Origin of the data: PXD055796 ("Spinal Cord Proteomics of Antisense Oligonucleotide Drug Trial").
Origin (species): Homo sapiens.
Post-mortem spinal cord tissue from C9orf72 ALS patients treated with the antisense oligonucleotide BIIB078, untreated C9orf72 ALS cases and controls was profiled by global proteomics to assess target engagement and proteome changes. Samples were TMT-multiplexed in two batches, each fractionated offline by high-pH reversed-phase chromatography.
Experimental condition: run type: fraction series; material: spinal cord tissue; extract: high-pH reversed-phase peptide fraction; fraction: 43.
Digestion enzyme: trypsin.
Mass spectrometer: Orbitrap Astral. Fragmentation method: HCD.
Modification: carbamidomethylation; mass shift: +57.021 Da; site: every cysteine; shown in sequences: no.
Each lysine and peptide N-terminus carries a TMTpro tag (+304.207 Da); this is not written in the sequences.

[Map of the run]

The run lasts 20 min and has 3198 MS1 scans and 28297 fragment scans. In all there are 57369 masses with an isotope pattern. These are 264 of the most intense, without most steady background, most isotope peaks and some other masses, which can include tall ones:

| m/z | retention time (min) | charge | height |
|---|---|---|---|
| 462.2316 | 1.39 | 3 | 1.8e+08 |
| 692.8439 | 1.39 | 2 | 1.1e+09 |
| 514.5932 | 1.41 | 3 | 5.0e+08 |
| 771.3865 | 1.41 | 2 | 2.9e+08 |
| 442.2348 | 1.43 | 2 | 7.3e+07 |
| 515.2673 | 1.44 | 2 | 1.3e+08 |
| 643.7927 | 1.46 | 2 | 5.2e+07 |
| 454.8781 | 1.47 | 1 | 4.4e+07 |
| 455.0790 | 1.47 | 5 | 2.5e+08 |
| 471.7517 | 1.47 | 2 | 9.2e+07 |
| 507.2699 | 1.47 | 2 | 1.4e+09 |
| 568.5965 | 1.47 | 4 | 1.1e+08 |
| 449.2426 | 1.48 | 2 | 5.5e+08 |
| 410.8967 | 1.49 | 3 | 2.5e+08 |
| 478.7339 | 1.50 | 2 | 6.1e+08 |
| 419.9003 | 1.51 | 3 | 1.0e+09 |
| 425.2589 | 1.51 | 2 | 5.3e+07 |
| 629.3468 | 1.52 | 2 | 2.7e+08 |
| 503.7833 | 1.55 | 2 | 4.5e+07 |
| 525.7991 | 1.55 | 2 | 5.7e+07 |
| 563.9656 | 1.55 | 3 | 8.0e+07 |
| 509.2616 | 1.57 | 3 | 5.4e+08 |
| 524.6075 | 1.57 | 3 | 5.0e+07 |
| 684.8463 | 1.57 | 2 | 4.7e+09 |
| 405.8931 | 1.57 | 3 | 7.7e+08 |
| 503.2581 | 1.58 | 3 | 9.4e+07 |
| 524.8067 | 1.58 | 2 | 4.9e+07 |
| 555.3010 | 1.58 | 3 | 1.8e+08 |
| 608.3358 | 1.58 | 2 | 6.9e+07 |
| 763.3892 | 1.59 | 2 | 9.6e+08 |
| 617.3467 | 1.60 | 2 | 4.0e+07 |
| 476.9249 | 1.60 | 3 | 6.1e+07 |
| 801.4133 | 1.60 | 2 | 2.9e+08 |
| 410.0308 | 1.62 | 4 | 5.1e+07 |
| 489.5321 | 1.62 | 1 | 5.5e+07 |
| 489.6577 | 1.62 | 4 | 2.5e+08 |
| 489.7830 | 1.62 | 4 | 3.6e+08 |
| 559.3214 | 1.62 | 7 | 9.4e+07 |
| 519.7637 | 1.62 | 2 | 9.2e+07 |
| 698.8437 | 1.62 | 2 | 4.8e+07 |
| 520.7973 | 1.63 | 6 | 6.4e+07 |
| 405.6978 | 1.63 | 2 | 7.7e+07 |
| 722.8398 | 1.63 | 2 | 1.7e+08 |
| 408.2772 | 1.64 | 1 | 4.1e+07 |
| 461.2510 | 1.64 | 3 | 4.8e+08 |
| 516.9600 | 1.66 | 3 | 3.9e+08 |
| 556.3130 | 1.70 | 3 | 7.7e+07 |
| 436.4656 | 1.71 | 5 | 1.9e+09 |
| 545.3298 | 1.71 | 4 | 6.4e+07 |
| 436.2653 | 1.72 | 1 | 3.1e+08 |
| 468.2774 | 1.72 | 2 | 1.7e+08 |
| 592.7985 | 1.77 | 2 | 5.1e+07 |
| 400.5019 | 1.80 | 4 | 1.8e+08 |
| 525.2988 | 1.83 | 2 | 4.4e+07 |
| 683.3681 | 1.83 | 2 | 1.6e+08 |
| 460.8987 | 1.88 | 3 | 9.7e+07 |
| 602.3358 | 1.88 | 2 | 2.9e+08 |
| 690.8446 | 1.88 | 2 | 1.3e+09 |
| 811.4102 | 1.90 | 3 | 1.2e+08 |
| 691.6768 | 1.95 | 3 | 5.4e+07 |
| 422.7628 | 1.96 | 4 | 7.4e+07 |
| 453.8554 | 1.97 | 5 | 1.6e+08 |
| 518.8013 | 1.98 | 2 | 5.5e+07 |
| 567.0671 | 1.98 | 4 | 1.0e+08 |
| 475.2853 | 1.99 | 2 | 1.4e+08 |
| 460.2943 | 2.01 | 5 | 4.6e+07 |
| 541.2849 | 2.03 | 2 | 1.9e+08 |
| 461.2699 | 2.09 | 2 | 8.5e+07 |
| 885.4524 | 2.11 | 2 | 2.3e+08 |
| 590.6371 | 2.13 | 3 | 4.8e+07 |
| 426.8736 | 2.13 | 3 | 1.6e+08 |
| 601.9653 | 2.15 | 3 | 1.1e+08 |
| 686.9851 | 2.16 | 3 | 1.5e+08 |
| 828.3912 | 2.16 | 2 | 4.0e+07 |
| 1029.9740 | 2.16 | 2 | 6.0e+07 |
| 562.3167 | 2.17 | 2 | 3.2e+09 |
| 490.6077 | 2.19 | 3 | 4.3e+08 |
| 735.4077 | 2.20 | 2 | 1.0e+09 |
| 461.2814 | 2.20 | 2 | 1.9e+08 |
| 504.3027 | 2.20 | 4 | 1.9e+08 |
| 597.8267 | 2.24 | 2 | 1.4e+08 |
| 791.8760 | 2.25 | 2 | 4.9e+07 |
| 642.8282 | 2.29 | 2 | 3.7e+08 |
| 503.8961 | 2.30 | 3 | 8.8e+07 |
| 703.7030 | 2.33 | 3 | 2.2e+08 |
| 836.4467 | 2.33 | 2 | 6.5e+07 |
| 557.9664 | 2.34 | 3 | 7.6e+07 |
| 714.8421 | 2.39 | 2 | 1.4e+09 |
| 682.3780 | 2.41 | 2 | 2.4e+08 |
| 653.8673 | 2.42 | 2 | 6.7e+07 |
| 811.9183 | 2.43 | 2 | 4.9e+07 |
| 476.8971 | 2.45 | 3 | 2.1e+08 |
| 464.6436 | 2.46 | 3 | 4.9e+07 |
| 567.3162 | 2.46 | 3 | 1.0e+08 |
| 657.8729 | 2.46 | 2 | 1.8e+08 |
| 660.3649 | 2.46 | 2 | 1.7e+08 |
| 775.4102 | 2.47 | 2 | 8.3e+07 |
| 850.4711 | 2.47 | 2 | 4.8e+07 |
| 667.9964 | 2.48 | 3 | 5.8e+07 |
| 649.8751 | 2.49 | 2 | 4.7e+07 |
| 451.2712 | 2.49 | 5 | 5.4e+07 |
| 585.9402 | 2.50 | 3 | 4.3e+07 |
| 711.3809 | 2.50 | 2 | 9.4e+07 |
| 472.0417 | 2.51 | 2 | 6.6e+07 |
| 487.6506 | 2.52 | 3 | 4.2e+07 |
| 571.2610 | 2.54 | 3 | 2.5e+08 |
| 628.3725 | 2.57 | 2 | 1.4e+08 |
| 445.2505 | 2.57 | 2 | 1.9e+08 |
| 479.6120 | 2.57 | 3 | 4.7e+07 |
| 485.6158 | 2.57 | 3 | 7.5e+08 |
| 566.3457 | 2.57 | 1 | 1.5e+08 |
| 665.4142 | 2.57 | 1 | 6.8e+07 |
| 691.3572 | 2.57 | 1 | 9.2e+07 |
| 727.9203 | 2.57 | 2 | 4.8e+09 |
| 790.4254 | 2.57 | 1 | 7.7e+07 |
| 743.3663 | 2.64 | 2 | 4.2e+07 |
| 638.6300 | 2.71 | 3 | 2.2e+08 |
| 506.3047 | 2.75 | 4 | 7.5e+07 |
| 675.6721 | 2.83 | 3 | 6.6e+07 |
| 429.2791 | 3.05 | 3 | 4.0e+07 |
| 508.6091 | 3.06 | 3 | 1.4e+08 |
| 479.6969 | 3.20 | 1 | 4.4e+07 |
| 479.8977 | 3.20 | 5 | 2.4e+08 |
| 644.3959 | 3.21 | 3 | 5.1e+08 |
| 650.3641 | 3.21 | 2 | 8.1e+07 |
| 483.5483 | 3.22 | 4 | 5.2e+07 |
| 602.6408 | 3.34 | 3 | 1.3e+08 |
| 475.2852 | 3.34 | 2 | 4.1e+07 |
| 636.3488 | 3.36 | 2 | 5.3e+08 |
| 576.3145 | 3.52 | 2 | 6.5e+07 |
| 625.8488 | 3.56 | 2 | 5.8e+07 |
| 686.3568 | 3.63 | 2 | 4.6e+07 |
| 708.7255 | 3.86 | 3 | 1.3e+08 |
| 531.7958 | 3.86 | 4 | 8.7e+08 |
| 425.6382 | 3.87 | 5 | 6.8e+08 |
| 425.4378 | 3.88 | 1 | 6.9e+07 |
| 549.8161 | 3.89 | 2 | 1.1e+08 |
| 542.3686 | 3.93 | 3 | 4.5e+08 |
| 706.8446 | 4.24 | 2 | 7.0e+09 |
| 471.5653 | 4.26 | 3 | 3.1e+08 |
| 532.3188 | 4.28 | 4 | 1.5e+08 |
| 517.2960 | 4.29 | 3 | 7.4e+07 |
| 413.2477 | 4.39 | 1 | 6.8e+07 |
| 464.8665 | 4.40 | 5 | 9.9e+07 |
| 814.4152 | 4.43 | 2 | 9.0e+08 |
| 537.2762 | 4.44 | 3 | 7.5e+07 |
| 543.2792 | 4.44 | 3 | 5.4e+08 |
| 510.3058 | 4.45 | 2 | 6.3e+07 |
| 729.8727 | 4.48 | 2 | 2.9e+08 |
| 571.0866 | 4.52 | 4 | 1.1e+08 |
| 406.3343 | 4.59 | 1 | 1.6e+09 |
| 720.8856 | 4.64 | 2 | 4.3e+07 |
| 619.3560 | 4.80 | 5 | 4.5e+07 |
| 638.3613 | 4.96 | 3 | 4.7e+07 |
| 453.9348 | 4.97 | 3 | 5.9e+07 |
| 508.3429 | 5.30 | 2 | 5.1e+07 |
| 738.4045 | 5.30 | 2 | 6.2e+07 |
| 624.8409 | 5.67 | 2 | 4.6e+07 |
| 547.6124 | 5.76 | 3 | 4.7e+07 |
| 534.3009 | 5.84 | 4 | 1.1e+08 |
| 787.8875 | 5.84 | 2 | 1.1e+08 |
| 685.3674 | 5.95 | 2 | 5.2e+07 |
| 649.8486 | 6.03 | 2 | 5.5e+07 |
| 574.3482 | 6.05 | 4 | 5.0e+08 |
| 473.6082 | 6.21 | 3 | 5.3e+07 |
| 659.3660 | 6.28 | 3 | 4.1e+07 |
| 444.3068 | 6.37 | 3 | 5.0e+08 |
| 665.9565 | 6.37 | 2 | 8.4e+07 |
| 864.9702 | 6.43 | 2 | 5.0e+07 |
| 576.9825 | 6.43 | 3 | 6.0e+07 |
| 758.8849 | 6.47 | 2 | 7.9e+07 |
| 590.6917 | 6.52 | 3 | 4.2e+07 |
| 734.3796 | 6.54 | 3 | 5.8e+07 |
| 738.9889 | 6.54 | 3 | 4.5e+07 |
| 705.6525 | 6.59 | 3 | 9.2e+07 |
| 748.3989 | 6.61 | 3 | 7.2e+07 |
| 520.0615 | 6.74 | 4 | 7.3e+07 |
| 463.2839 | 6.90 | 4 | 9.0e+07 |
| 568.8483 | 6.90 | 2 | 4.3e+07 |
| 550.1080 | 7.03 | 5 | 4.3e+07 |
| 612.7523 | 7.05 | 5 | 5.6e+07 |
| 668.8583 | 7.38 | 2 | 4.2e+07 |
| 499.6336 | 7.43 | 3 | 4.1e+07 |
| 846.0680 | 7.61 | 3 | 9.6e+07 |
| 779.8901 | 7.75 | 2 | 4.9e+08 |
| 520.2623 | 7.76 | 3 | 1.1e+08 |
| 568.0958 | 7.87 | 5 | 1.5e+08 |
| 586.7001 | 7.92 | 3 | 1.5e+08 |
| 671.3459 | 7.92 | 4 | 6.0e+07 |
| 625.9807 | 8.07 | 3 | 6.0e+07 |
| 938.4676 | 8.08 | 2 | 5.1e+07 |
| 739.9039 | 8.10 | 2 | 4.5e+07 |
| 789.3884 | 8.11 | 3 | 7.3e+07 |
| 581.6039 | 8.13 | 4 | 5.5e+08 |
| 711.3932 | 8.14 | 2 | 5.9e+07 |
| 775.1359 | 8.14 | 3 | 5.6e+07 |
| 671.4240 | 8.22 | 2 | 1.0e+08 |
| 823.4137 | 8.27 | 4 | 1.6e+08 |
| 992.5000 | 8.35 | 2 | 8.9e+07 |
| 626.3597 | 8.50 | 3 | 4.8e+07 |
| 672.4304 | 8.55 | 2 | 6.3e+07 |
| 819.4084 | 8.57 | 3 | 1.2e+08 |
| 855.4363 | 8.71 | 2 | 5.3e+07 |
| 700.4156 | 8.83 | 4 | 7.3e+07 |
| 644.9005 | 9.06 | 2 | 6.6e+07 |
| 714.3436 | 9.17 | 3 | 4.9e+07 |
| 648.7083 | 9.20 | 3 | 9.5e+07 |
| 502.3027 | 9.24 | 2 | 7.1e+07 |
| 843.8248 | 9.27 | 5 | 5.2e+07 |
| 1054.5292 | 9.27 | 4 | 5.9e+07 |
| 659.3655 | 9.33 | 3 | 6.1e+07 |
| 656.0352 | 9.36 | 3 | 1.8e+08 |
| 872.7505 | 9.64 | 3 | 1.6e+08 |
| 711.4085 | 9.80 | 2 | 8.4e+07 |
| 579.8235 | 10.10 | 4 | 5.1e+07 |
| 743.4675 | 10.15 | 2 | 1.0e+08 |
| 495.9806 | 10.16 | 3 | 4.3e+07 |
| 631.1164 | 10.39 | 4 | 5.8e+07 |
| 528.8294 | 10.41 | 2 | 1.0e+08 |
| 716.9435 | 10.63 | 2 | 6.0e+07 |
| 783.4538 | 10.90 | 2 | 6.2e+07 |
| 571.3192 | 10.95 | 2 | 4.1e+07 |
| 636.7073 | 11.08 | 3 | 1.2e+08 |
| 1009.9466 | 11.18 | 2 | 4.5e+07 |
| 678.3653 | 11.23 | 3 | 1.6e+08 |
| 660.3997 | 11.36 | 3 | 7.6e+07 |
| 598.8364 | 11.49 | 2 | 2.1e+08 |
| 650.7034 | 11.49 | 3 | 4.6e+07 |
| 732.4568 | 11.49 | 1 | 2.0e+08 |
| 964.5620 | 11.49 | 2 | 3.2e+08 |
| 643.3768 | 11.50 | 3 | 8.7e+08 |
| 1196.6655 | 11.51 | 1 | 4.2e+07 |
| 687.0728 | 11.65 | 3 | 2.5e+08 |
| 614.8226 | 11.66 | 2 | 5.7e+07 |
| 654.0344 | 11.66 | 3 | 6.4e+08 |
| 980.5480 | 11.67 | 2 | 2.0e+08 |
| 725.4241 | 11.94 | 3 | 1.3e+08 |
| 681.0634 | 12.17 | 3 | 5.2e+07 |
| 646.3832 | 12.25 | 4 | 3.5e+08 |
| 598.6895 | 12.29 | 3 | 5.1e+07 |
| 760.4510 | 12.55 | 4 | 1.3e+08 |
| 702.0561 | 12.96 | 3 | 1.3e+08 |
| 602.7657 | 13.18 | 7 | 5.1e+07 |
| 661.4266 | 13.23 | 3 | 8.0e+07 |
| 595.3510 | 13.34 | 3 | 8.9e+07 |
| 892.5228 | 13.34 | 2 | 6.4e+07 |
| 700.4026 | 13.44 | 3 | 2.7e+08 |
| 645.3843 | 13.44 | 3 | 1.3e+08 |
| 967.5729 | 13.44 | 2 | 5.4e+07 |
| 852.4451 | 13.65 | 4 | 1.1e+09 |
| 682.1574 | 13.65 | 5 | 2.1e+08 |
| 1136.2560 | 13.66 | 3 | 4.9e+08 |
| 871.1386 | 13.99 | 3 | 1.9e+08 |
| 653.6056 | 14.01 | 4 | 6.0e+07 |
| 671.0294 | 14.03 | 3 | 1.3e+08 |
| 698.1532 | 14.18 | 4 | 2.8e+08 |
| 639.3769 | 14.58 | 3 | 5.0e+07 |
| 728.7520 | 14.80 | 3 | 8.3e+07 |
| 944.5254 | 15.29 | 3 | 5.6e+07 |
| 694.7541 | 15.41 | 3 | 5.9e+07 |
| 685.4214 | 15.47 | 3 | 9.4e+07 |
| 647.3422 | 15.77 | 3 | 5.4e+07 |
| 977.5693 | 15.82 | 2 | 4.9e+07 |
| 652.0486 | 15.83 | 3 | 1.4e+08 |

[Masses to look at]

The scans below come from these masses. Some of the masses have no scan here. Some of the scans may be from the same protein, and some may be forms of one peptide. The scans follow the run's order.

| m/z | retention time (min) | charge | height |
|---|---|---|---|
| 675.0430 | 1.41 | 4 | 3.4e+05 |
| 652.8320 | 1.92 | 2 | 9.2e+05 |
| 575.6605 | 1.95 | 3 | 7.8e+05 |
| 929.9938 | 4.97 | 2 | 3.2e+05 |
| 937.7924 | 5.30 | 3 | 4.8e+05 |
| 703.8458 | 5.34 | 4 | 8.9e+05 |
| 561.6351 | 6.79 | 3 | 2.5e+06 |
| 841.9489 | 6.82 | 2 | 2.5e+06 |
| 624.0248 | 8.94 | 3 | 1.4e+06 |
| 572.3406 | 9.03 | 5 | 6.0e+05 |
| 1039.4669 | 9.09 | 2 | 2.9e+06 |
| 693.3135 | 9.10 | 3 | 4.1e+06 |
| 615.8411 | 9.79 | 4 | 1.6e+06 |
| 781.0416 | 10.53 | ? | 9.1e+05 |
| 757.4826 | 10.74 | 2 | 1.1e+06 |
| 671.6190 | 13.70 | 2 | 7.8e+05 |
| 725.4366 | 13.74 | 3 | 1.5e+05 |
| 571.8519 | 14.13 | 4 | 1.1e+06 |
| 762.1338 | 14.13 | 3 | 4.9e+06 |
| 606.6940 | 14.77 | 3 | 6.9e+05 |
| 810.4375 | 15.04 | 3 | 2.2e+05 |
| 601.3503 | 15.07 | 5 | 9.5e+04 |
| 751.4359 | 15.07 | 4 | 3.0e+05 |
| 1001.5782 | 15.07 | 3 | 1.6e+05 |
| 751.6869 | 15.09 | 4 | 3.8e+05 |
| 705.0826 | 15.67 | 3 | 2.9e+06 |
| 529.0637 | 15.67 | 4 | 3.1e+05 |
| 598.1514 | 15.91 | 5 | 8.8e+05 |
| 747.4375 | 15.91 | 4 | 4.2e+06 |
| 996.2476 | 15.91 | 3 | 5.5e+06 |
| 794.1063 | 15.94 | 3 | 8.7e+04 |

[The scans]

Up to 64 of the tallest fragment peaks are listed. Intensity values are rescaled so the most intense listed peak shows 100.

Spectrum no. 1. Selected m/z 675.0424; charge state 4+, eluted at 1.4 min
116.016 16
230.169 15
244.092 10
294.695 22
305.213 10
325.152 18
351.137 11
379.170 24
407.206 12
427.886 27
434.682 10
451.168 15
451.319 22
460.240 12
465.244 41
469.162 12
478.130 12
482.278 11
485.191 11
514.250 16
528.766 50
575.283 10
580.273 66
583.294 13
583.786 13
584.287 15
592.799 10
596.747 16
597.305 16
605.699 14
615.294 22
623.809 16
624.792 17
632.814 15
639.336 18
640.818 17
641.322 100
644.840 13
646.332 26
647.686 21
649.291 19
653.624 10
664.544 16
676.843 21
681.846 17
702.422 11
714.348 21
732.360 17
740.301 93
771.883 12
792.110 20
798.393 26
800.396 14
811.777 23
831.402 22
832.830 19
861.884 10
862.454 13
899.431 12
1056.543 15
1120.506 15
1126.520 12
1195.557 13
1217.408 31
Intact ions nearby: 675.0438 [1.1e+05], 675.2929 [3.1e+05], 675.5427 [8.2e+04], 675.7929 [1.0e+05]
Peak assignments: 451.319 -> y1 +K, 294.695 -> y2(2+) +H, 702.422 -> y3 +N, 862.454 -> y4 +C, 460.240 -> y5(2+) +G, 1056.543 -> y6 +H, 528.766 -> y6(2+), 592.799 -> y7(2+) +Q, 641.322 -> y8(2+) +P, 427.886 -> y8(3+), 676.843 -> y9(2+) +A, 798.393 -> y11(2+) +DQ, 465.244 -> b1 +C, 580.273 -> b2 +D, 740.301 -> b3 +C, 1217.408 -> b7, 584.287 -> y7-NH3(2+), 632.814 -> y8-NH3(2+), 732.360 -> y10-NH3(2+), 244.092 -> internal DQ, 469.162 -> internal HGCN, 305.213 -> intact tag
Best match: CDCCSDDQAPQHGCNHK (99%)

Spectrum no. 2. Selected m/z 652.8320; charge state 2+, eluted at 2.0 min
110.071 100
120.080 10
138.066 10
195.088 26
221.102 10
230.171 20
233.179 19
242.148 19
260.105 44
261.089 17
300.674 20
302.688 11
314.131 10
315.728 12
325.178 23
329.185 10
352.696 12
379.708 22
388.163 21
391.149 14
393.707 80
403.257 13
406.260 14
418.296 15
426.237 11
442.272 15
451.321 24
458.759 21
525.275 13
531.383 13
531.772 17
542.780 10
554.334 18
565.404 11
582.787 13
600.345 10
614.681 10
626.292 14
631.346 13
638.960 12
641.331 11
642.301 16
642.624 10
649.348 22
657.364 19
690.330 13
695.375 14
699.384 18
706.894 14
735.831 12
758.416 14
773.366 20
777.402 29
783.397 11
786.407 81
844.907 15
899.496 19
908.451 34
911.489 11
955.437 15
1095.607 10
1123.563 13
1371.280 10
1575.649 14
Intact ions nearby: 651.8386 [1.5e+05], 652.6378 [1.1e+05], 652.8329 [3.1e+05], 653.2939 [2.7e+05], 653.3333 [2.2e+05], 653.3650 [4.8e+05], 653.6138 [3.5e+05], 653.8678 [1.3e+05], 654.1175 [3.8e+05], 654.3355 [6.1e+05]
Peak assignments: 442.272 -> b1 +H, 600.345 -> b3 +SA, 657.364 -> b4 +G, 329.185 -> b4(2+), 786.407 -> b5 +E, 393.707 -> b5(2+), 899.496 -> b6 +L, 260.105 -> y2-H2O, 261.089 -> y2-NH3, 388.163 -> y3-H2O, 758.416 -> a5, 110.071 -> immonium H
Best match: HSAGELQQM (95%)

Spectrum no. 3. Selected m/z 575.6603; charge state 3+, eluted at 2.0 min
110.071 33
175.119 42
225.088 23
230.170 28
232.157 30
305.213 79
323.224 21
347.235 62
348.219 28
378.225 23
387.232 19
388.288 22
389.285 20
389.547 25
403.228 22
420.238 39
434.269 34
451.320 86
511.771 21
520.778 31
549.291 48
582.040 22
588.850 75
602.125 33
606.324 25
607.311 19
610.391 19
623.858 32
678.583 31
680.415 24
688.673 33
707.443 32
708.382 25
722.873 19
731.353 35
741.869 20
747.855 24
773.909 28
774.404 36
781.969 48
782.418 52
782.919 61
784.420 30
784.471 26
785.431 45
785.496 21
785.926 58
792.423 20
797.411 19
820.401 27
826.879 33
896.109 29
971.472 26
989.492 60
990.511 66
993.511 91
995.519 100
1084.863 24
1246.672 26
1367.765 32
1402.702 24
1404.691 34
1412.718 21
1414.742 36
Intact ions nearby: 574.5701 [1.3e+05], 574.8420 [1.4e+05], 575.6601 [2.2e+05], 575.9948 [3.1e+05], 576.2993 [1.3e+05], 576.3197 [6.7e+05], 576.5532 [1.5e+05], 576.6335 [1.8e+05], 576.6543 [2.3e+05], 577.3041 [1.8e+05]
Peak assignments: 451.320 -> y1 +K, 588.850 -> y7(2+), 420.238 -> b1 +D, 549.291 -> b2 +E, 774.404 -> b4 +PQ, 305.213 -> intact tag
Best match: DEPQR[Deamidated]ETLK (15%); or DEPQ[Deamidated]RETLK (10%); or anything else (75%)

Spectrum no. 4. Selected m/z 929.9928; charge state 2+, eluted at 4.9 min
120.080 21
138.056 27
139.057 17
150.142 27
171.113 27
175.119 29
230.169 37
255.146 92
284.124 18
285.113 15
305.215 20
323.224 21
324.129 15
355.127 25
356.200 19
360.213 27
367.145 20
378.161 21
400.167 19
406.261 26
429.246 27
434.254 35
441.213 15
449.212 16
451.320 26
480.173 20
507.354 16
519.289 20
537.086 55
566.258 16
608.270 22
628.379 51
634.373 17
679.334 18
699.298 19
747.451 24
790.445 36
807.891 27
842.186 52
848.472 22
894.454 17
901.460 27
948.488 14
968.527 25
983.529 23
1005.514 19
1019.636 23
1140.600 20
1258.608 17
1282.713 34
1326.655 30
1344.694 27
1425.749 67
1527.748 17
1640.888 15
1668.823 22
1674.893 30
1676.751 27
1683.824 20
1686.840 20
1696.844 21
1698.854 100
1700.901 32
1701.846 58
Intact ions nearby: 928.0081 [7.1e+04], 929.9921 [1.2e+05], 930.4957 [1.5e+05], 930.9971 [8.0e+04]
Peak assignments: 175.119 -> y1 +R, 628.379 -> y6, 968.527 -> y10, 1140.600 -> y12 +AT, 1326.655 -> y14 +GE, 1425.749 -> y15 +V, 434.254 -> b1 +E, 948.488 -> b7, 1005.514 -> b8 +G, 1344.694 -> b11 +PEL, 255.146 -> y2-NH3, 894.454 -> y9-NH3, 406.261 -> a1, 284.124 -> internal GPE, 305.215 -> intact tag
Best match: EVGEATGGPELSGVPR (99%)

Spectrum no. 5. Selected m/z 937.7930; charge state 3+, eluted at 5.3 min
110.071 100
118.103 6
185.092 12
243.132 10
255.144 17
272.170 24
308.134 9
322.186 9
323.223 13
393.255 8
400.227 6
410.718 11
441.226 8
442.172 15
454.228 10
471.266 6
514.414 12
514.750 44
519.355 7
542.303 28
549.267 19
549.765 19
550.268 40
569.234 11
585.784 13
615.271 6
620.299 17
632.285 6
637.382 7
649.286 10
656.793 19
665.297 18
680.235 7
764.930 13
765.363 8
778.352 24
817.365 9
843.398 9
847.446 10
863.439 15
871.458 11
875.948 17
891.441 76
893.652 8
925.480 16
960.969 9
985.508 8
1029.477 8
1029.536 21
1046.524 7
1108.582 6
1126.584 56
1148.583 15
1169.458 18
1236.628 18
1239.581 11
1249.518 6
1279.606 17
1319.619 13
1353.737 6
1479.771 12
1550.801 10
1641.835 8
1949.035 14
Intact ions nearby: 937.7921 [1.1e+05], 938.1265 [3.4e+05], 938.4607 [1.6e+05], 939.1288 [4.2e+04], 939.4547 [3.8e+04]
Peak assignments: 272.170 -> y2 +PR, 400.227 -> y3 +Q, 471.266 -> y4 +A, 542.303 -> y5 +A, 871.458 -> y8 +TLD, 1029.536 -> y10 +SA, 1126.584 -> y11 +P, 960.969 -> y18(2+), 778.352 -> b5, 891.441 -> b6 +L, 514.750 -> b7(2+) +H, 550.268 -> b8(2+) +A, 585.784 -> b9(2+) +A, 843.398 -> b13(2+), 255.144 -> y2-NH3, 925.480 -> y9-NH3, 1108.582 -> y11-H2O, 1236.628 -> y12-H2O, 632.285 -> b3-H2O, 656.793 -> b10-H2O(2+), 863.439 -> a6, 185.092 -> internal PS, 322.186 -> internal ALH, 110.071 -> immonium H
Best match: DDDGALHAACQVQPSATLDAAQPR (99%)

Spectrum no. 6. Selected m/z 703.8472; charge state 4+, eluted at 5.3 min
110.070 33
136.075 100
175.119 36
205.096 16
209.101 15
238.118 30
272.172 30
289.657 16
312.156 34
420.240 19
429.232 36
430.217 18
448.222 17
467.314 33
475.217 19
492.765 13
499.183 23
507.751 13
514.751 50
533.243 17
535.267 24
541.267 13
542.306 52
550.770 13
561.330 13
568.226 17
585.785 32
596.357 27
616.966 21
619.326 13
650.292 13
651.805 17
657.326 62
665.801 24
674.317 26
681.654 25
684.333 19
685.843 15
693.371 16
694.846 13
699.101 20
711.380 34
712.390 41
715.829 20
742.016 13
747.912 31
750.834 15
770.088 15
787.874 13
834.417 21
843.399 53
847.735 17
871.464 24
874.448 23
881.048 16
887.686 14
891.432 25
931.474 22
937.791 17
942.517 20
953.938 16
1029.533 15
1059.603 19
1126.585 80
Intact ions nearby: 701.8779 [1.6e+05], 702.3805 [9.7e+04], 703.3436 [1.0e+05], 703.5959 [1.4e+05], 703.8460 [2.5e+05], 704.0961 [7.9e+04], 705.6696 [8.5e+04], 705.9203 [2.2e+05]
Peak assignments: 175.119 -> y1 +R, 272.172 -> y2 +P, 542.306 -> y5 +AAQ, 657.326 -> y6 +D, 871.464 -> y8 +TL, 942.517 -> y9 +A, 1029.533 -> y10 +S, 1126.585 -> y11 +P, 420.240 -> b1 +D, 535.267 -> b2 +D, 650.292 -> b3 +D, 891.432 -> b6 +GAL, 514.751 -> b7(2+) +H, 585.785 -> b9(2+) +AA, 665.801 -> b10(2+) +C, 843.399 -> b13(2+) +QVQ, 541.267 -> b8-H2O(2+), 699.101 -> precursor-H2O(4+), 937.791 -> precursor(3+), 110.070 -> immonium H
Best match: DDDGALHAACQVQPSATLDAAQPR isolated at M+1 (99%)

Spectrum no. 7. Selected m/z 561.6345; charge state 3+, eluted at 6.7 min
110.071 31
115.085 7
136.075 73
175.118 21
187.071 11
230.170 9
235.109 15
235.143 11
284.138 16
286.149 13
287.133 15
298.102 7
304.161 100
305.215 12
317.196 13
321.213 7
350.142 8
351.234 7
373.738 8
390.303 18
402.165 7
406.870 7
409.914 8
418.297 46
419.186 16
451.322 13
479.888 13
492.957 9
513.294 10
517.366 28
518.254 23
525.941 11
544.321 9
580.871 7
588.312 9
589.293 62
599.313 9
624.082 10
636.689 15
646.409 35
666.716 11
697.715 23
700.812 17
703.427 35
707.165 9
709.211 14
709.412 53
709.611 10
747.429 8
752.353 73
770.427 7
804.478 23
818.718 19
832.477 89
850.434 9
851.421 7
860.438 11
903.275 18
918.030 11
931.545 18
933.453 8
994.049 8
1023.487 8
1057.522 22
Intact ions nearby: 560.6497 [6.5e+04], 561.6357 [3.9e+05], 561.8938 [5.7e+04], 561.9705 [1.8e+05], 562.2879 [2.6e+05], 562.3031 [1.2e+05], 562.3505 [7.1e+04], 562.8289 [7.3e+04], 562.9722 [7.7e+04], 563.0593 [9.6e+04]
Peak assignments: 175.118 -> y1 +R, 304.161 -> y2 +E, 419.186 -> y3 +D, 518.254 -> y4 +V, 589.293 -> y5 +A, 752.353 -> y6 +Y, 851.421 -> y7 +V, 418.297 -> b1 +L, 517.366 -> b2 +V, 646.409 -> b3 +E, 703.427 -> b4 +G, 832.477 -> b5 +E, 931.545 -> b6 +V, 286.149 -> y2-H2O, 287.133 -> y2-NH3, 402.165 -> y3-NH3, 390.303 -> a1, 804.478 -> a5, 187.071 -> internal EG, 235.109 -> internal YA, 136.075 -> immonium Y, 305.215 -> intact tag
Best match: LVEGEVYAVDER (99%)

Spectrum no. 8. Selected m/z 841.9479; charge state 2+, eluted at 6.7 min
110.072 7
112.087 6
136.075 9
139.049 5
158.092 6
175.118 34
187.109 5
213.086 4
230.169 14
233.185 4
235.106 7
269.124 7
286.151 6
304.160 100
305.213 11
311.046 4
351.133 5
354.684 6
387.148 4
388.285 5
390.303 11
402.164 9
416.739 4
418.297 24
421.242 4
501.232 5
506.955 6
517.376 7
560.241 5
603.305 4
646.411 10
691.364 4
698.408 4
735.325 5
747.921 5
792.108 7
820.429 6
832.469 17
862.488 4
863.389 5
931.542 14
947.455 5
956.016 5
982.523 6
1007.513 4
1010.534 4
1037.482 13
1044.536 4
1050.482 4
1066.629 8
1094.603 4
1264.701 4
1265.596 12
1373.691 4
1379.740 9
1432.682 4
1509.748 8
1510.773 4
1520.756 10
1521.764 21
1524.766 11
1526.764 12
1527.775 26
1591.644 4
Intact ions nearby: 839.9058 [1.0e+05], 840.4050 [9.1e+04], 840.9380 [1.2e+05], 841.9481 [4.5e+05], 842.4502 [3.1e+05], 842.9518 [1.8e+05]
Same neutral mass as scan 7, at another charge and at about the same time. The peaks in common include scan 7's b1, b3, b5, b6, y1 and y2.
Peak assignments: 175.118 -> y1 +R, 304.160 -> y2 +E, 1037.482 -> y9, 1265.596 -> y11 +VE, 418.297 -> b1 +L, 646.411 -> b3 +VE, 832.469 -> b5 +GE, 931.542 -> b6 +V, 1094.603 -> b7 +Y, 1264.701 -> b9 +AV, 1379.740 -> b10 +D, 158.092 -> y1-NH3, 286.151 -> y2-H2O, 402.164 -> y3-NH3, 501.232 -> y4-NH3, 735.325 -> y6-NH3, 390.303 -> a1, 235.106 -> internal YA, 112.087 -> immonium R-NH3, 136.075 -> immonium Y, 305.213 -> intact tag
Best match: LVEGEVYAVDER (99%)

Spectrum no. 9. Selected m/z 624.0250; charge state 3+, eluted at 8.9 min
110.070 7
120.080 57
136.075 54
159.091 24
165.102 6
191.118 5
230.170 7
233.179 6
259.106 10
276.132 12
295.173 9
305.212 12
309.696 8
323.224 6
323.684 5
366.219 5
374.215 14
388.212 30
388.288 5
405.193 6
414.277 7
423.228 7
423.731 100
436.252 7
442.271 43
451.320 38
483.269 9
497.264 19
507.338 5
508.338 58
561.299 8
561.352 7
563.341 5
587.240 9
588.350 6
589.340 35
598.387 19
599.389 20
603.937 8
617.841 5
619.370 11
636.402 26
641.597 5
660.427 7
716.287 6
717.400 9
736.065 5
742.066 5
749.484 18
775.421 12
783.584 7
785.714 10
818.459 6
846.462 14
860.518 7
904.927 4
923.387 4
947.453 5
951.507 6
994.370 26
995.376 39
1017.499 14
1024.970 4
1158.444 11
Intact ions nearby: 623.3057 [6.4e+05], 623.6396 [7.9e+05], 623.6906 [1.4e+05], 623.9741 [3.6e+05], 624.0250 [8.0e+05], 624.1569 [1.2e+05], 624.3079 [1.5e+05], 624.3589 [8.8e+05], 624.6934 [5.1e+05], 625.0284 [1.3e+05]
Peak assignments: 451.320 -> y1 +K, 508.338 -> y2 +G, 636.402 -> y3 +Q, 749.484 -> y4 +L, 442.271 -> b1 +H, 589.340 -> b2 +F, 295.173 -> b2(2+), 775.421 -> b3 +W, 388.212 -> b3(2+), 846.462 -> b4 +A, 423.731 -> b4(2+), 497.264 -> b5(2+) +F, 561.299 -> b6(2+) +Q, 617.841 -> b7(2+) +L, 619.370 -> y3-NH3, 860.518 -> y5-NH3, 414.277 -> a1, 561.352 -> a2, 818.459 -> a4, 276.132 -> internal FQ, 405.193 -> internal FWA, 110.070 -> immonium H, 120.080 -> immonium F, 159.091 -> immonium W, 305.212 -> intact tag
Best match: HFWAFQLQGK (99%)

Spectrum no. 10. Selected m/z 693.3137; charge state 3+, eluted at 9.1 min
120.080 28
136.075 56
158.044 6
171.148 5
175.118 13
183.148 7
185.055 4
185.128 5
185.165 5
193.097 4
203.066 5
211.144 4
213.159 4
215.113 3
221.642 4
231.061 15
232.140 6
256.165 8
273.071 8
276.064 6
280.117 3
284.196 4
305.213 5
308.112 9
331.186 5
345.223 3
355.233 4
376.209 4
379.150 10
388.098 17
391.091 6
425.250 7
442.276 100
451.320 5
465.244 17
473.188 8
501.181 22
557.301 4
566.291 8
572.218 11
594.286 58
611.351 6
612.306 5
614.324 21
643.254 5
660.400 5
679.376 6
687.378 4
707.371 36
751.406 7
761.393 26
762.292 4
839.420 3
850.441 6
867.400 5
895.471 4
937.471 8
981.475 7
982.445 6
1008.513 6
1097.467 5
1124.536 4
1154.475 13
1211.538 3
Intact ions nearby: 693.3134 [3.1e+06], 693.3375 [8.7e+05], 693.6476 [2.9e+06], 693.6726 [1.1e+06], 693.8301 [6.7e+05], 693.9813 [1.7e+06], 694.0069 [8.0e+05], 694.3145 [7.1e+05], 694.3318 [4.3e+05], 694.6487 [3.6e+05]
Peak assignments: 175.118 -> y1 +R, 232.140 -> y2 +G, 345.223 -> y3 +L, 442.276 -> y4 +P, 221.642 -> y4(2+), 557.301 -> y5 +D, 614.324 -> y6 +G, 761.393 -> y7 +F, 981.475 -> y9 +GY, 1211.538 -> y11 +DD, 465.244 -> b1 +C, 594.286 -> b2 +E, 707.371 -> b3 +L, 867.400 -> b4 +C, 1154.475 -> b7 +DDG, 215.113 -> y2-NH3, 425.250 -> y4-NH3, 566.291 -> a2, 679.376 -> a3, 183.148 -> internal PL-CO, 203.066 -> internal DD-CO, 211.144 -> internal PL, 231.061 -> internal DD, 276.064 -> internal CD, 391.091 -> internal CDD, 120.080 -> immonium F, 136.075 -> immonium Y, 305.213 -> intact tag
Best match: CELCDDGYFGDPLGR (99%)

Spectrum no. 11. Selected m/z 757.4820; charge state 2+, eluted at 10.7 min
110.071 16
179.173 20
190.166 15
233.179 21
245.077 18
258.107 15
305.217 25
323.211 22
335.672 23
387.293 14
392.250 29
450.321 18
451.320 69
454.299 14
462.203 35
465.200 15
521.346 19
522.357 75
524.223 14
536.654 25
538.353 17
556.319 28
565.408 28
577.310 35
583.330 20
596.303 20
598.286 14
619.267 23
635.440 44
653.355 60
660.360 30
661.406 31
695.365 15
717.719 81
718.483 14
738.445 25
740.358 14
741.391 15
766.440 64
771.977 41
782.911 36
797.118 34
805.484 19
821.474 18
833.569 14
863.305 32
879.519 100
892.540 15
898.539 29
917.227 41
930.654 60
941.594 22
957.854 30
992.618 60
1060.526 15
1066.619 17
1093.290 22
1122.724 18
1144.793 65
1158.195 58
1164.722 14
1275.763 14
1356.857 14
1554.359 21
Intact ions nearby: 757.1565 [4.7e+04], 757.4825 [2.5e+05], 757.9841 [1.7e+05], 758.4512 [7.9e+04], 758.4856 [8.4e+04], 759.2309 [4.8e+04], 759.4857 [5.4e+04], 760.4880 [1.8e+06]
Peak assignments: 451.320 -> y1 +K, 522.357 -> y2 +A, 635.440 -> y3 +I, 1122.724 -> y7, 392.250 -> b1 +S, 653.355 -> b3 +FN, 766.440 -> b4 +L, 879.519 -> b5 +I, 992.618 -> b6 +I, 738.445 -> a4, 454.299 -> internal NLII, 305.217 -> intact tag
Best match: SFNLIIAK (99%)

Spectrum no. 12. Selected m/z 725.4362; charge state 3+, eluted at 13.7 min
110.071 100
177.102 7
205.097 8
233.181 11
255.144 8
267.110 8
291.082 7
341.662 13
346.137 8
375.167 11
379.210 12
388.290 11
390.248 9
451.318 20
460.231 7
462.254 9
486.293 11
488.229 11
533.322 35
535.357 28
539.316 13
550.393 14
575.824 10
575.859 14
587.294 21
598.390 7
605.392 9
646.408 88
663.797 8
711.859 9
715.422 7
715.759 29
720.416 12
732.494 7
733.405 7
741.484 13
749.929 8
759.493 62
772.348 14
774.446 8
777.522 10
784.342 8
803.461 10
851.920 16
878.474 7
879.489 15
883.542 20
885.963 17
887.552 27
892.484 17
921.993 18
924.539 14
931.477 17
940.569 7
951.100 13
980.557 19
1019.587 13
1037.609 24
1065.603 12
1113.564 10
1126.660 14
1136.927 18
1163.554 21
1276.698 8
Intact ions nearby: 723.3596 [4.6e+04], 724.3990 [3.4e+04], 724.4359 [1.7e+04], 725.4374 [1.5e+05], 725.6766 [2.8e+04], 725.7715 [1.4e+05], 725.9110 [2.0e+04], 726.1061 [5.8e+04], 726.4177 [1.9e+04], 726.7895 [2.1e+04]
Peak assignments: 451.318 -> y1 +K, 550.393 -> y2 +V, 883.542 -> y4 +FW, 940.569 -> y5 +G, 1037.609 -> y6 +P, 575.859 -> y7(2+) +I, 533.322 -> b2 +DL, 646.408 -> b3 +I, 759.493 -> b4 +I, 887.552 -> b5 +Q, 741.484 -> b4-H2O, 177.102 -> internal GF-CO, 205.097 -> internal GF, 379.210 -> internal IQH, 488.229 -> internal PGFW, 587.294 -> internal PGFWV, 110.071 -> immonium H
Best match: DLIIQHIPGFWVK (99%)

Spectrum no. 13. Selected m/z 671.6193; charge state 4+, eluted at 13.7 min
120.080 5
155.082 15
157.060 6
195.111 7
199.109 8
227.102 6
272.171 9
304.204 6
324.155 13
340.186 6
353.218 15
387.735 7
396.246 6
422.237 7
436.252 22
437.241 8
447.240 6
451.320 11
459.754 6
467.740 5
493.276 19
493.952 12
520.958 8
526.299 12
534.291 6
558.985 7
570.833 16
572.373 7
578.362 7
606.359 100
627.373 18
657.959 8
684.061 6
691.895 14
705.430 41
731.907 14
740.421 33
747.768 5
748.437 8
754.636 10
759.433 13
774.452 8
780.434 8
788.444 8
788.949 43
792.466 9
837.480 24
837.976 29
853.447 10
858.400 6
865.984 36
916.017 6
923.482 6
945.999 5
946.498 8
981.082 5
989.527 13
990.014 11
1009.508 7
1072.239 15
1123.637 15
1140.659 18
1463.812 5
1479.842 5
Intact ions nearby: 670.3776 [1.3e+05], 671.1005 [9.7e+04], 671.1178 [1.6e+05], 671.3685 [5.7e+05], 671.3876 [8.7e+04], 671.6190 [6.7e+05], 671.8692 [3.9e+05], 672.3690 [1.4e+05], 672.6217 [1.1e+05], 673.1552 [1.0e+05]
Peak assignments: 272.171 -> y2 +PR, 1140.659 -> y10, 570.833 -> y10(2+), 627.373 -> y11(2+) +L, 691.895 -> y12(2+) +E, 1479.842 -> y13 +P, 740.421 -> y13(2+), 493.952 -> y13(3+), 788.949 -> y14(2+) +P, 526.299 -> y14(3+), 837.480 -> y15(2+) +P, 865.984 -> y16(2+) +G, 945.999 -> y17(2+) +C, 989.527 -> y18(2+) +S, 436.252 -> b1 +M, 493.276 -> b2 +G, 606.359 -> b3 +L, 705.430 -> b4 +V, 792.466 -> b5 +S, 1009.508 -> b7 +CG, 1123.637 -> y10-NH3, 731.907 -> y13-NH3(2+), 780.434 -> y14-NH3(2+), 774.452 -> b5-H2O, 578.362 -> a3, 155.082 -> internal GP, 195.111 -> internal PP, 227.102 -> internal PE, 324.155 -> internal PPE, 340.186 -> internal PEL, 437.241 -> internal PPEL, 534.291 -> internal PPPEL, 120.080 -> immonium F, 837.976 -> y15(2+) isotope, 946.498 -> y17(2+) isotope
Best match: MGLVSCGPPPELPLAQVFGRPR isolated at M+1 (99%)

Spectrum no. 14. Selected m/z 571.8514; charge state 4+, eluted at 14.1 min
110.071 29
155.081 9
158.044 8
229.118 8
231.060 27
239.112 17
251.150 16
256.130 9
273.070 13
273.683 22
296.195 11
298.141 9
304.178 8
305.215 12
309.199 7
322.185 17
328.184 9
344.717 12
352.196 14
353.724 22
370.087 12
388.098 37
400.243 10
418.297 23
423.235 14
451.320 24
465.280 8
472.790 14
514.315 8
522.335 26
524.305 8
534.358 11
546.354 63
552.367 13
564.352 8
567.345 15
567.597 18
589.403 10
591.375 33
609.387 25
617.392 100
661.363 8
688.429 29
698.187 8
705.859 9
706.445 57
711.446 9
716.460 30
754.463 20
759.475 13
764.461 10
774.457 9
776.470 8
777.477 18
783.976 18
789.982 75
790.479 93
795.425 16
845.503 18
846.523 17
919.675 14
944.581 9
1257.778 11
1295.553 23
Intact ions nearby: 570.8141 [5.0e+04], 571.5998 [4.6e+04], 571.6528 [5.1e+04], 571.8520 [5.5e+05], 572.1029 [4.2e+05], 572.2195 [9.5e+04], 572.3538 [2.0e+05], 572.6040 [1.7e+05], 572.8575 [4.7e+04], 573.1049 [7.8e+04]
Peak assignments: 451.320 -> y1 +K, 552.367 -> y2 +T, 609.387 -> y3 +G, 706.445 -> y4 +P, 353.724 -> y4(2+), 777.477 -> y5 +A, 514.315 -> y7(2+) +HL, 418.297 -> b1 +L, 546.354 -> b2 +Q, 617.392 -> b3 +A, 716.460 -> b4 +V, 845.503 -> b5 +E, 944.581 -> b6 +V, 1257.778 -> b9 +VIT, 754.463 -> b11(2+) +HL, 789.982 -> b12(2+) +A, 534.358 -> y2-H2O, 591.375 -> y3-H2O, 296.195 -> y3-H2O(2+), 688.429 -> y4-H2O, 344.717 -> y4-H2O(2+), 759.475 -> y5-H2O, 711.446 -> y11-H2O(2+), 589.403 -> a3, 567.345 -> precursor-H2O(4+), 567.597 -> precursor-NH3(4+), 155.081 -> internal PG, 229.118 -> internal VE, 239.112 -> internal TH, 251.150 -> internal HL, 256.130 -> internal PGT, 322.185 -> internal HLA, 328.184 -> internal VEV, 352.196 -> internal ITH, 423.235 -> internal THLA, 465.280 -> internal ITHL, 110.071 -> immonium H, 305.215 -> intact tag, 790.479 -> b12(2+) isotope
Best match: LQAVEVVITHLAPGTK (99%)

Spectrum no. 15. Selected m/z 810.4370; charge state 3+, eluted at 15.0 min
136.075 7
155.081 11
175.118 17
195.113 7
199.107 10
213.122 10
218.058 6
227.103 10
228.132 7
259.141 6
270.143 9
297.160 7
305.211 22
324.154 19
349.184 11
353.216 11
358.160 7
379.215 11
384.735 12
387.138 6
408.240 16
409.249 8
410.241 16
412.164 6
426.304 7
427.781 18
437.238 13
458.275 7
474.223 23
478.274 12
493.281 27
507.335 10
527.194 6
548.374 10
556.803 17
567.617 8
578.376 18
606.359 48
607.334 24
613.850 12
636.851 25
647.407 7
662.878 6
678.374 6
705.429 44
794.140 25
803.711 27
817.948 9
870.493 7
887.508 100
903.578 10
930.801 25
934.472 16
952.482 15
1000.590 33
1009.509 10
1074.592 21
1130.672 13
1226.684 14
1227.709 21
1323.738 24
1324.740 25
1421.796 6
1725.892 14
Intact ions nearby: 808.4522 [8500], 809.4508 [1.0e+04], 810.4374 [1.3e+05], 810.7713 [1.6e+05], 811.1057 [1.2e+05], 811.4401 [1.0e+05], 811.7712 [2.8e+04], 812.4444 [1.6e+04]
Peak assignments: 175.118 -> y1 +R, 478.274 -> y4 +VFG, 887.508 -> y8, 1000.590 -> y9 +L, 1226.684 -> y11 +PE, 613.850 -> y11(2+), 1323.738 -> y12 +P, 606.359 -> b3 +MGL, 705.429 -> b4 +V, 952.482 -> b6 +SC, 1009.509 -> b7 +G, 556.803 -> y10-NH3(2+), 934.472 -> b6-H2O, 155.081 -> internal GP, 195.113 -> internal PP, 199.107 -> internal PE-CO, 218.058 -> internal CG, 227.103 -> internal PE, 228.132 -> internal QV, 324.154 -> internal PPE, 349.184 -> internal GPPP, 410.241 -> internal PLAQ, 412.164 -> internal CGPP, 437.238 -> internal PPEL, 305.211 -> intact tag, 1324.740 -> y12 isotope
Best match: MGLVSCGPPPELPLAQVFGR (99%)

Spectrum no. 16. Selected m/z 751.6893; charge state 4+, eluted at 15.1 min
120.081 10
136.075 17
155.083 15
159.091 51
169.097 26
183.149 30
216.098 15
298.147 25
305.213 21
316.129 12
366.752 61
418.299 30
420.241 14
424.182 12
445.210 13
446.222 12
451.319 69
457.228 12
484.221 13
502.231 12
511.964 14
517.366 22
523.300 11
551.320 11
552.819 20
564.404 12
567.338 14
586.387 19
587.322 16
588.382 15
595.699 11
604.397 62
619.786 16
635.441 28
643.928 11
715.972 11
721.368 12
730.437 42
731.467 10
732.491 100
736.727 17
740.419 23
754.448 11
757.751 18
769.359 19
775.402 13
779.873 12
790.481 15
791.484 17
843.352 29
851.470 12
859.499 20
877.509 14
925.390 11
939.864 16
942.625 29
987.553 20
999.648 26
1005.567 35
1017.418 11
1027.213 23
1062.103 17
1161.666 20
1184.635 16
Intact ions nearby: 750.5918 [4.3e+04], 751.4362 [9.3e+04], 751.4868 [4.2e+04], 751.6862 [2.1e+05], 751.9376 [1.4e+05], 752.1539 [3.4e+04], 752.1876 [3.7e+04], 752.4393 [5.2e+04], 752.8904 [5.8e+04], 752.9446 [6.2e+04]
Peak assignments: 451.319 -> y1 +K, 564.404 -> y2 +I, 635.441 -> y3 +A, 732.491 -> y4 +P, 366.752 -> y4(2+), 942.625 -> y6 +PI, 999.648 -> y7 +G, 418.299 -> b1 +I, 517.366 -> b2 +V, 604.397 -> b3 +S, 790.481 -> b4 +W, 877.509 -> b5 +S, 1005.567 -> b6 +Q, 1161.666 -> b8 +VG, 586.387 -> b3-H2O, 859.499 -> b5-H2O, 987.553 -> b6-H2O, 155.083 -> internal GP, 169.097 -> internal PA, 216.098 -> internal SQ, 445.210 -> internal PSIM[Oxidation], 502.231 -> internal PSIM[Oxidation]G, 159.091 -> immonium W, 305.213 -> intact tag, 791.484 -> b4 isotope
Best match: IVSWSQVGVEPSIM[Oxidation]GIGPIPAIK isolated at M+1 (75%); or IVSWSQVGVEP[Oxidation]SIMGIGPIPAIK isolated at M+1 (20%)

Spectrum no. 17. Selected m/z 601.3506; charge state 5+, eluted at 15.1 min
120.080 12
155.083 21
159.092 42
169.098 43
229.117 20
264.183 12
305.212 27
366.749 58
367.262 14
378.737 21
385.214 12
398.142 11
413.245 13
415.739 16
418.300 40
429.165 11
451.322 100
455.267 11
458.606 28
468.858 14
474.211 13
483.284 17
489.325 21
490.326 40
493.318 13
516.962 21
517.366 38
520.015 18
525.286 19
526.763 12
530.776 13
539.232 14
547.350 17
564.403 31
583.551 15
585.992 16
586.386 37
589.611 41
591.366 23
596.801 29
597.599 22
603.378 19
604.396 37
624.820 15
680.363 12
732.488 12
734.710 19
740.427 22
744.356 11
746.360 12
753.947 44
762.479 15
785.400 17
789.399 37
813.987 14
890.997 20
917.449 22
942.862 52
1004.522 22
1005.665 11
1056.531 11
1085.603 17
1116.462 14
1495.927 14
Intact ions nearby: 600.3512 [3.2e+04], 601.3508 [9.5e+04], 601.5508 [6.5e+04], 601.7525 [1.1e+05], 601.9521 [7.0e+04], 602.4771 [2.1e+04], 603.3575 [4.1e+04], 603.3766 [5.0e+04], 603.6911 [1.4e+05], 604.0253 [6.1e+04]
Peak assignments: 451.322 -> y1 +K, 564.403 -> y2 +I, 732.488 -> y4 +PA, 366.749 -> y4(2+), 418.300 -> b1 +I, 517.366 -> b2 +V, 604.396 -> b3 +S, 586.386 -> b3-H2O, 159.092 -> immonium W, 305.212 -> intact tag
Best match: IVSWSQVGVEPSIM[Oxidation]GIGPIPAIK (90%)

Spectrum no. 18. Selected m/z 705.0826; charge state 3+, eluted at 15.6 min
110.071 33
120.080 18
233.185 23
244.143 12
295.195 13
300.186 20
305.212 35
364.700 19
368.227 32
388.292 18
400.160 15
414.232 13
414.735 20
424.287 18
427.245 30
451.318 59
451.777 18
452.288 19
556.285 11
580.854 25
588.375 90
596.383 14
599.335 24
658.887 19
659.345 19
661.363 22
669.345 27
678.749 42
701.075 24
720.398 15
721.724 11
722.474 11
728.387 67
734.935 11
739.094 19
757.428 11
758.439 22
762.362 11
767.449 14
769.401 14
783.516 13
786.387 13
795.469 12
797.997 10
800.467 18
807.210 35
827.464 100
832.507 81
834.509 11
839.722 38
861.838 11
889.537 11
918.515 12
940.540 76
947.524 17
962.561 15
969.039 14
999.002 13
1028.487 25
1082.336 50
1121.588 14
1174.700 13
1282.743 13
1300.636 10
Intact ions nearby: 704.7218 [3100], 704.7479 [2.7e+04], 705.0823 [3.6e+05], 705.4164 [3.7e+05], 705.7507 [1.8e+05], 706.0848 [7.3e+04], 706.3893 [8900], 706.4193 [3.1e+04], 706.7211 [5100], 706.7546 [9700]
Peak assignments: 451.318 -> y1 +K, 588.375 -> y2 +H, 368.227 -> y3(2+) +F, 832.507 -> y4 +P, 947.524 -> y5 +D, 452.288 -> b1 +F, 728.387 -> b3 +FE, 827.464 -> b4 +V, 940.540 -> b5 +I, 424.287 -> a1, 110.071 -> immonium H, 120.080 -> immonium F, 305.212 -> intact tag
Best match: FFEVILIDPFHK (99%)

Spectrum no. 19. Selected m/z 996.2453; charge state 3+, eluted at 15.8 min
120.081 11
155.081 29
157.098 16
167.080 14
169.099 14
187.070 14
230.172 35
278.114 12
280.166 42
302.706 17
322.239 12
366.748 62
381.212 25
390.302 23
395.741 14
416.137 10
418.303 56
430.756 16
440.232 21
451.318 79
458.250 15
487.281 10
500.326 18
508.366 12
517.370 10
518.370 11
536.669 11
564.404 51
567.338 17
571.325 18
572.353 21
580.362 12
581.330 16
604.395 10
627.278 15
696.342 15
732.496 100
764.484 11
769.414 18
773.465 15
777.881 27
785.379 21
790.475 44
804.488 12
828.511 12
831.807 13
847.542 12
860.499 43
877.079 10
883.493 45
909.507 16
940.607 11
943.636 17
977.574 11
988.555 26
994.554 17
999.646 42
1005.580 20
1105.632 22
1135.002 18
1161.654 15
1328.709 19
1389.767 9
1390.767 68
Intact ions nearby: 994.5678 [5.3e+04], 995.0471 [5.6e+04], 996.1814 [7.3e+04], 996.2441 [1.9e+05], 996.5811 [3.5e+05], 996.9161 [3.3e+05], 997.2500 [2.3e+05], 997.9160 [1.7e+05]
Against scan 17, this peptide measures about 16.00 Da lighter. Recurring here: scan 17's b1, b2, b3, y1, y2, y4 and y4(2+).
Peak assignments: 451.318 -> y1 +K, 564.404 -> y2 +I, 732.496 -> y4 +PA, 366.748 -> y4(2+), 999.646 -> y7 +GPI, 500.326 -> y7(2+), 418.303 -> b1 +I, 517.370 -> b2 +V, 604.395 -> b3 +S, 790.475 -> b4 +W, 1005.580 -> b6 +SQ, 1161.654 -> b8 +VG, 1389.767 -> b10 +VE, 988.555 -> b6-NH3, 390.302 -> a1, 977.574 -> a6
Best match: IVSWSQVGVEPSIMGIGPIPAIK (99%)

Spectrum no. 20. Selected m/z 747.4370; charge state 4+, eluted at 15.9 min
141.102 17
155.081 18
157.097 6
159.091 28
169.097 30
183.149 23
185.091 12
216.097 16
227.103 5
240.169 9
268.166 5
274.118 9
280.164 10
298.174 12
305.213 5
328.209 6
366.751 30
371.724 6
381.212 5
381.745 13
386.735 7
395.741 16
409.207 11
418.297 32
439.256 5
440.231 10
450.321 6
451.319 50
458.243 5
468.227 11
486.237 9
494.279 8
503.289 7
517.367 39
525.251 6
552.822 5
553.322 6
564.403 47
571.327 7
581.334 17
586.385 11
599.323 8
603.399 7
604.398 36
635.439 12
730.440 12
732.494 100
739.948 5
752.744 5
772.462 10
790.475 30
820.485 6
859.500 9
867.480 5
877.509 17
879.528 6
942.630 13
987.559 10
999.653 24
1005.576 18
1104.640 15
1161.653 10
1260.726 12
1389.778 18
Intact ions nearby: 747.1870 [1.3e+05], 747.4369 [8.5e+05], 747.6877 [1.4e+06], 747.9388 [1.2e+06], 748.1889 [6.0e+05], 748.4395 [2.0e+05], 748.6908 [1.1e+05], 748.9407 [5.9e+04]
The same neutral mass as scan 19, at another charge and at about the same time. The peaks in common include that scan's b6, b8, b10, y1, y2, y4, y4(2+) and y7.
Peak assignments: 451.319 -> y1 +K, 564.403 -> y2 +I, 635.439 -> y3 +A, 732.494 -> y4 +P, 366.751 -> y4(2+), 942.630 -> y6 +PI, 999.653 -> y7 +G, 418.297 -> b1 +I, 517.367 -> b2 +V, 604.398 -> b3 +S, 790.475 -> b4 +W, 877.509 -> b5 +S, 1005.576 -> b6 +Q, 1104.640 -> b7 +V, 1161.653 -> b8 +G, 1260.726 -> b9 +V, 1389.778 -> b10 +E, 586.385 -> b3-H2O, 772.462 -> b4-H2O, 859.500 -> b5-H2O, 987.559 -> b6-H2O, 141.102 -> internal PA-CO, 155.081 -> internal GP, 157.097 -> internal VG, 169.097 -> internal PA, 185.091 -> internal PS, 216.097 -> internal SQ, 227.103 -> internal EP, 268.166 -> internal IGP, 274.118 -> internal SW, 280.164 -> internal PSI-H2O, 298.174 -> internal PSI, 486.237 -> internal PSIMG, 599.323 -> internal PSIMGI, 159.091 -> immonium W, 305.213 -> intact tag
Best match: IVSWSQVGVEPSIMGIGPIPAIK (99%)

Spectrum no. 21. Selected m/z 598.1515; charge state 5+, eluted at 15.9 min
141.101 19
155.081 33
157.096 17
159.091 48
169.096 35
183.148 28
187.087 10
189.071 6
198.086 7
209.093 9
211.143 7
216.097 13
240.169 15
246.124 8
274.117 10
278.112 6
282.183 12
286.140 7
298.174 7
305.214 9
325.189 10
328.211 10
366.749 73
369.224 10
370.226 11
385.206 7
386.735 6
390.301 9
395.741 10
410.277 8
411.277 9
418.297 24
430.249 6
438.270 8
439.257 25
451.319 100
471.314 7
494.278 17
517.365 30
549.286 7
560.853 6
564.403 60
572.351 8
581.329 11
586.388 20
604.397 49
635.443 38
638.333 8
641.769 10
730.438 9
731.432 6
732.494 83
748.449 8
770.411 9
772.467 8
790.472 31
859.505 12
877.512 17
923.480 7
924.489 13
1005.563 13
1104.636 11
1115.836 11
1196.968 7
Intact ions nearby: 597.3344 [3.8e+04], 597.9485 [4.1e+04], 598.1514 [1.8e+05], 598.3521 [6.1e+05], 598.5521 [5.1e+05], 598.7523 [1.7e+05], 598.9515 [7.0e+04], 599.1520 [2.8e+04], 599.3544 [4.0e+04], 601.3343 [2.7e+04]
The same neutral mass as scan 20, at another charge and at about the same time. The peaks in common include that scan's b5, b6, b7, y1, y2, y3, y4 and y4(2+).
Peak assignments: 451.319 -> y1 +K, 564.403 -> y2 +I, 635.443 -> y3 +A, 732.494 -> y4 +P, 366.749 -> y4(2+), 418.297 -> b1 +I, 517.365 -> b2 +V, 604.397 -> b3 +S, 790.472 -> b4 +W, 877.512 -> b5 +S, 1005.563 -> b6 +Q, 1104.636 -> b7 +V, 586.388 -> b3-H2O, 772.467 -> b4-H2O, 859.505 -> b5-H2O, 390.301 -> a1, 141.101 -> internal PA-CO, 155.081 -> internal GP, 157.096 -> internal VG, 169.096 -> internal PA, 183.148 -> internal PI-CO, 189.071 -> internal MG, 198.086 -> internal SQ-H2O, 211.143 -> internal PI, 216.097 -> internal SQ, 246.124 -> internal SW-CO, 274.117 -> internal SW, 286.140 -> internal GVE, 298.174 -> internal PSI, 325.189 -> internal GIGP, 385.206 -> internal VGVE, 159.091 -> immonium W, 305.214 -> intact tag
Best match: IVSWSQVGVEPSIMGIGPIPAIK (99%)

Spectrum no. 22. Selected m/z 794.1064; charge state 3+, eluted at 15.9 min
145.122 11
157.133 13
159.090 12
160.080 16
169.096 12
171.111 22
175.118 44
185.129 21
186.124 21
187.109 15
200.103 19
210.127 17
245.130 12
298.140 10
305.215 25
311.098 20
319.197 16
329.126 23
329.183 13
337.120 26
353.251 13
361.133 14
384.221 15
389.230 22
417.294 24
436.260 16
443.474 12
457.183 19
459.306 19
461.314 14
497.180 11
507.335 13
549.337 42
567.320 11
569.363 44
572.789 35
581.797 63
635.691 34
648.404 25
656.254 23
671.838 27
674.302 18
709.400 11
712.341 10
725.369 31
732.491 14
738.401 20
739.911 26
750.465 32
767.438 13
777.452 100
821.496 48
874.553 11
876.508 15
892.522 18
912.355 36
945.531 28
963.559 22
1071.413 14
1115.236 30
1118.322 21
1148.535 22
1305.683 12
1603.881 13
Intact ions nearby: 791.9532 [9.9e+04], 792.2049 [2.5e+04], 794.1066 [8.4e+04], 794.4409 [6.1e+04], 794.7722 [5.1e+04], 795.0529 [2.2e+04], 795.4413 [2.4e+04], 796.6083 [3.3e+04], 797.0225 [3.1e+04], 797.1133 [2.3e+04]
Peak assignments: 175.118 -> y1 +R, 821.496 -> y7, 892.522 -> y8 +A, 963.559 -> y9 +A, 1603.881 -> y16, 436.260 -> b1 +M, 549.337 -> b2 +L, 648.404 -> b3 +V, 777.452 -> b4 +E, 945.531 -> b6 +PA, 200.103 -> internal GAA, 298.140 -> internal EPA, 329.126 -> internal PAC, 457.183 -> internal PACGA, 305.215 -> intact tag
Best match: MLVEPACGAALAAIYSGLLR (90%)

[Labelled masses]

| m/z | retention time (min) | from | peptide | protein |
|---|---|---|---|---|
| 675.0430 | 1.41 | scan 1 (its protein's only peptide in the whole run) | CDCCSDDQAPQHGCNHK | PDE4DIP (or a close relative) (rests on one peptide) |
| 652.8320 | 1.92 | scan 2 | HSAGELQQM | CPT2 |
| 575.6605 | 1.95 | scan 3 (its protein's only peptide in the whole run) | DEPQR[Deamidated]ETLK (only a guess) | CD9, if the peptide is right (rests on one peptide) |
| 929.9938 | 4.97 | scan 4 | EVGEATGGPELSGVPR | BCAN |
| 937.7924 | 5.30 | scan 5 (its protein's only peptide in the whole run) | DDDGALHAACQVQPSATLDAAQPR | SOD3 (rests on one peptide) |
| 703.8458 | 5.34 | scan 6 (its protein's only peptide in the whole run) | DDDGALHAACQVQPSATLDAAQPR isolated at M+1 | SOD3 (rests on one peptide) |
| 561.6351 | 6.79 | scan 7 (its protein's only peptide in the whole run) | LVEGEVYAVDER | GGACT (rests on one peptide) |
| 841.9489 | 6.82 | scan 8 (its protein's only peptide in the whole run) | LVEGEVYAVDER | GGACT (rests on one peptide) |
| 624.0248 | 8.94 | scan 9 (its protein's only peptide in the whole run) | HFWAFQLQGK | PHYKPL (rests on one peptide) |
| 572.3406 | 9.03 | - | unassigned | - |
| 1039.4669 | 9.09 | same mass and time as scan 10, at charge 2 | CELCDDGYFGDPLGR | LAMC1 |
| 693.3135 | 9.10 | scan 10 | CELCDDGYFGDPLGR | LAMC1 |
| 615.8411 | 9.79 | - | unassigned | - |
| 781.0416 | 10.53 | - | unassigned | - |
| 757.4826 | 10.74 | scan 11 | SFNLIIAK | CPT2 |
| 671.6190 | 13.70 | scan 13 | MGLVSCGPPPELPLAQVFGRPR isolated at M+1 | BCAN |
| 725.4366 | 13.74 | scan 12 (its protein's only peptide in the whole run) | DLIIQHIPGFWVK | TSPYL2 (rests on one peptide) |
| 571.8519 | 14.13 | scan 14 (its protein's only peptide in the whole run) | LQAVEVVITHLAPGTK | CARHSP1 (rests on one peptide) |
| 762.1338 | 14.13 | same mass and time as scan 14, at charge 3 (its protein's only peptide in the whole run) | LQAVEVVITHLAPGTK | CARHSP1 (rests on one peptide) |
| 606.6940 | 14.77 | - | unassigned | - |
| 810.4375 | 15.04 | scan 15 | MGLVSCGPPPELPLAQVFGR | BCAN |
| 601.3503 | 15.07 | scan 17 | IVSWSQVGVEPSIM[Oxidation]GIGPIPAIK | ACAT2 |
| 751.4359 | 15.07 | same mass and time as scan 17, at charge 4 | IVSWSQVGVEPSIM[Oxidation]GIGPIPAIK | ACAT2 |
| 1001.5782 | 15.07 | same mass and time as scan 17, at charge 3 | IVSWSQVGVEPSIM[Oxidation]GIGPIPAIK | ACAT2 |
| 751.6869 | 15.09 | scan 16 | IVSWSQVGVEPSIM[Oxidation]GIGPIPAIK isolated at M+1 (site uncertain) | ACAT2 |
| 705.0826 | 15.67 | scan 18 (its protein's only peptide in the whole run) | FFEVILIDPFHK | RPL15 (rests on one peptide) |
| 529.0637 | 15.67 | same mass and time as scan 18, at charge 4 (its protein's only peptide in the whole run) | FFEVILIDPFHK | RPL15 (rests on one peptide) |
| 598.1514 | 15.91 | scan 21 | IVSWSQVGVEPSIMGIGPIPAIK | ACAT2 |
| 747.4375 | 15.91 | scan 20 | IVSWSQVGVEPSIMGIGPIPAIK | ACAT2 |
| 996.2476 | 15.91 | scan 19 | IVSWSQVGVEPSIMGIGPIPAIK | ACAT2 |
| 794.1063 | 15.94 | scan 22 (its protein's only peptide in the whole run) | MLVEPACGAALAAIYSGLLR | SDSL (rests on one peptide) |

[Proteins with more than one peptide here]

- Scans 2 and 11: 2 peptides of Carnitine O-palmitoyltransferase 2, mitochondrial (CPT2, P23786). These scans cover residues 355-362 and 523-531 of its 658 residues.
- Scans 4, 13 and 15: 3 peptides of Brevican core protein (BCAN, Q96GW7). These scans cover residues 564-579 and 810-831 of its 911 residues.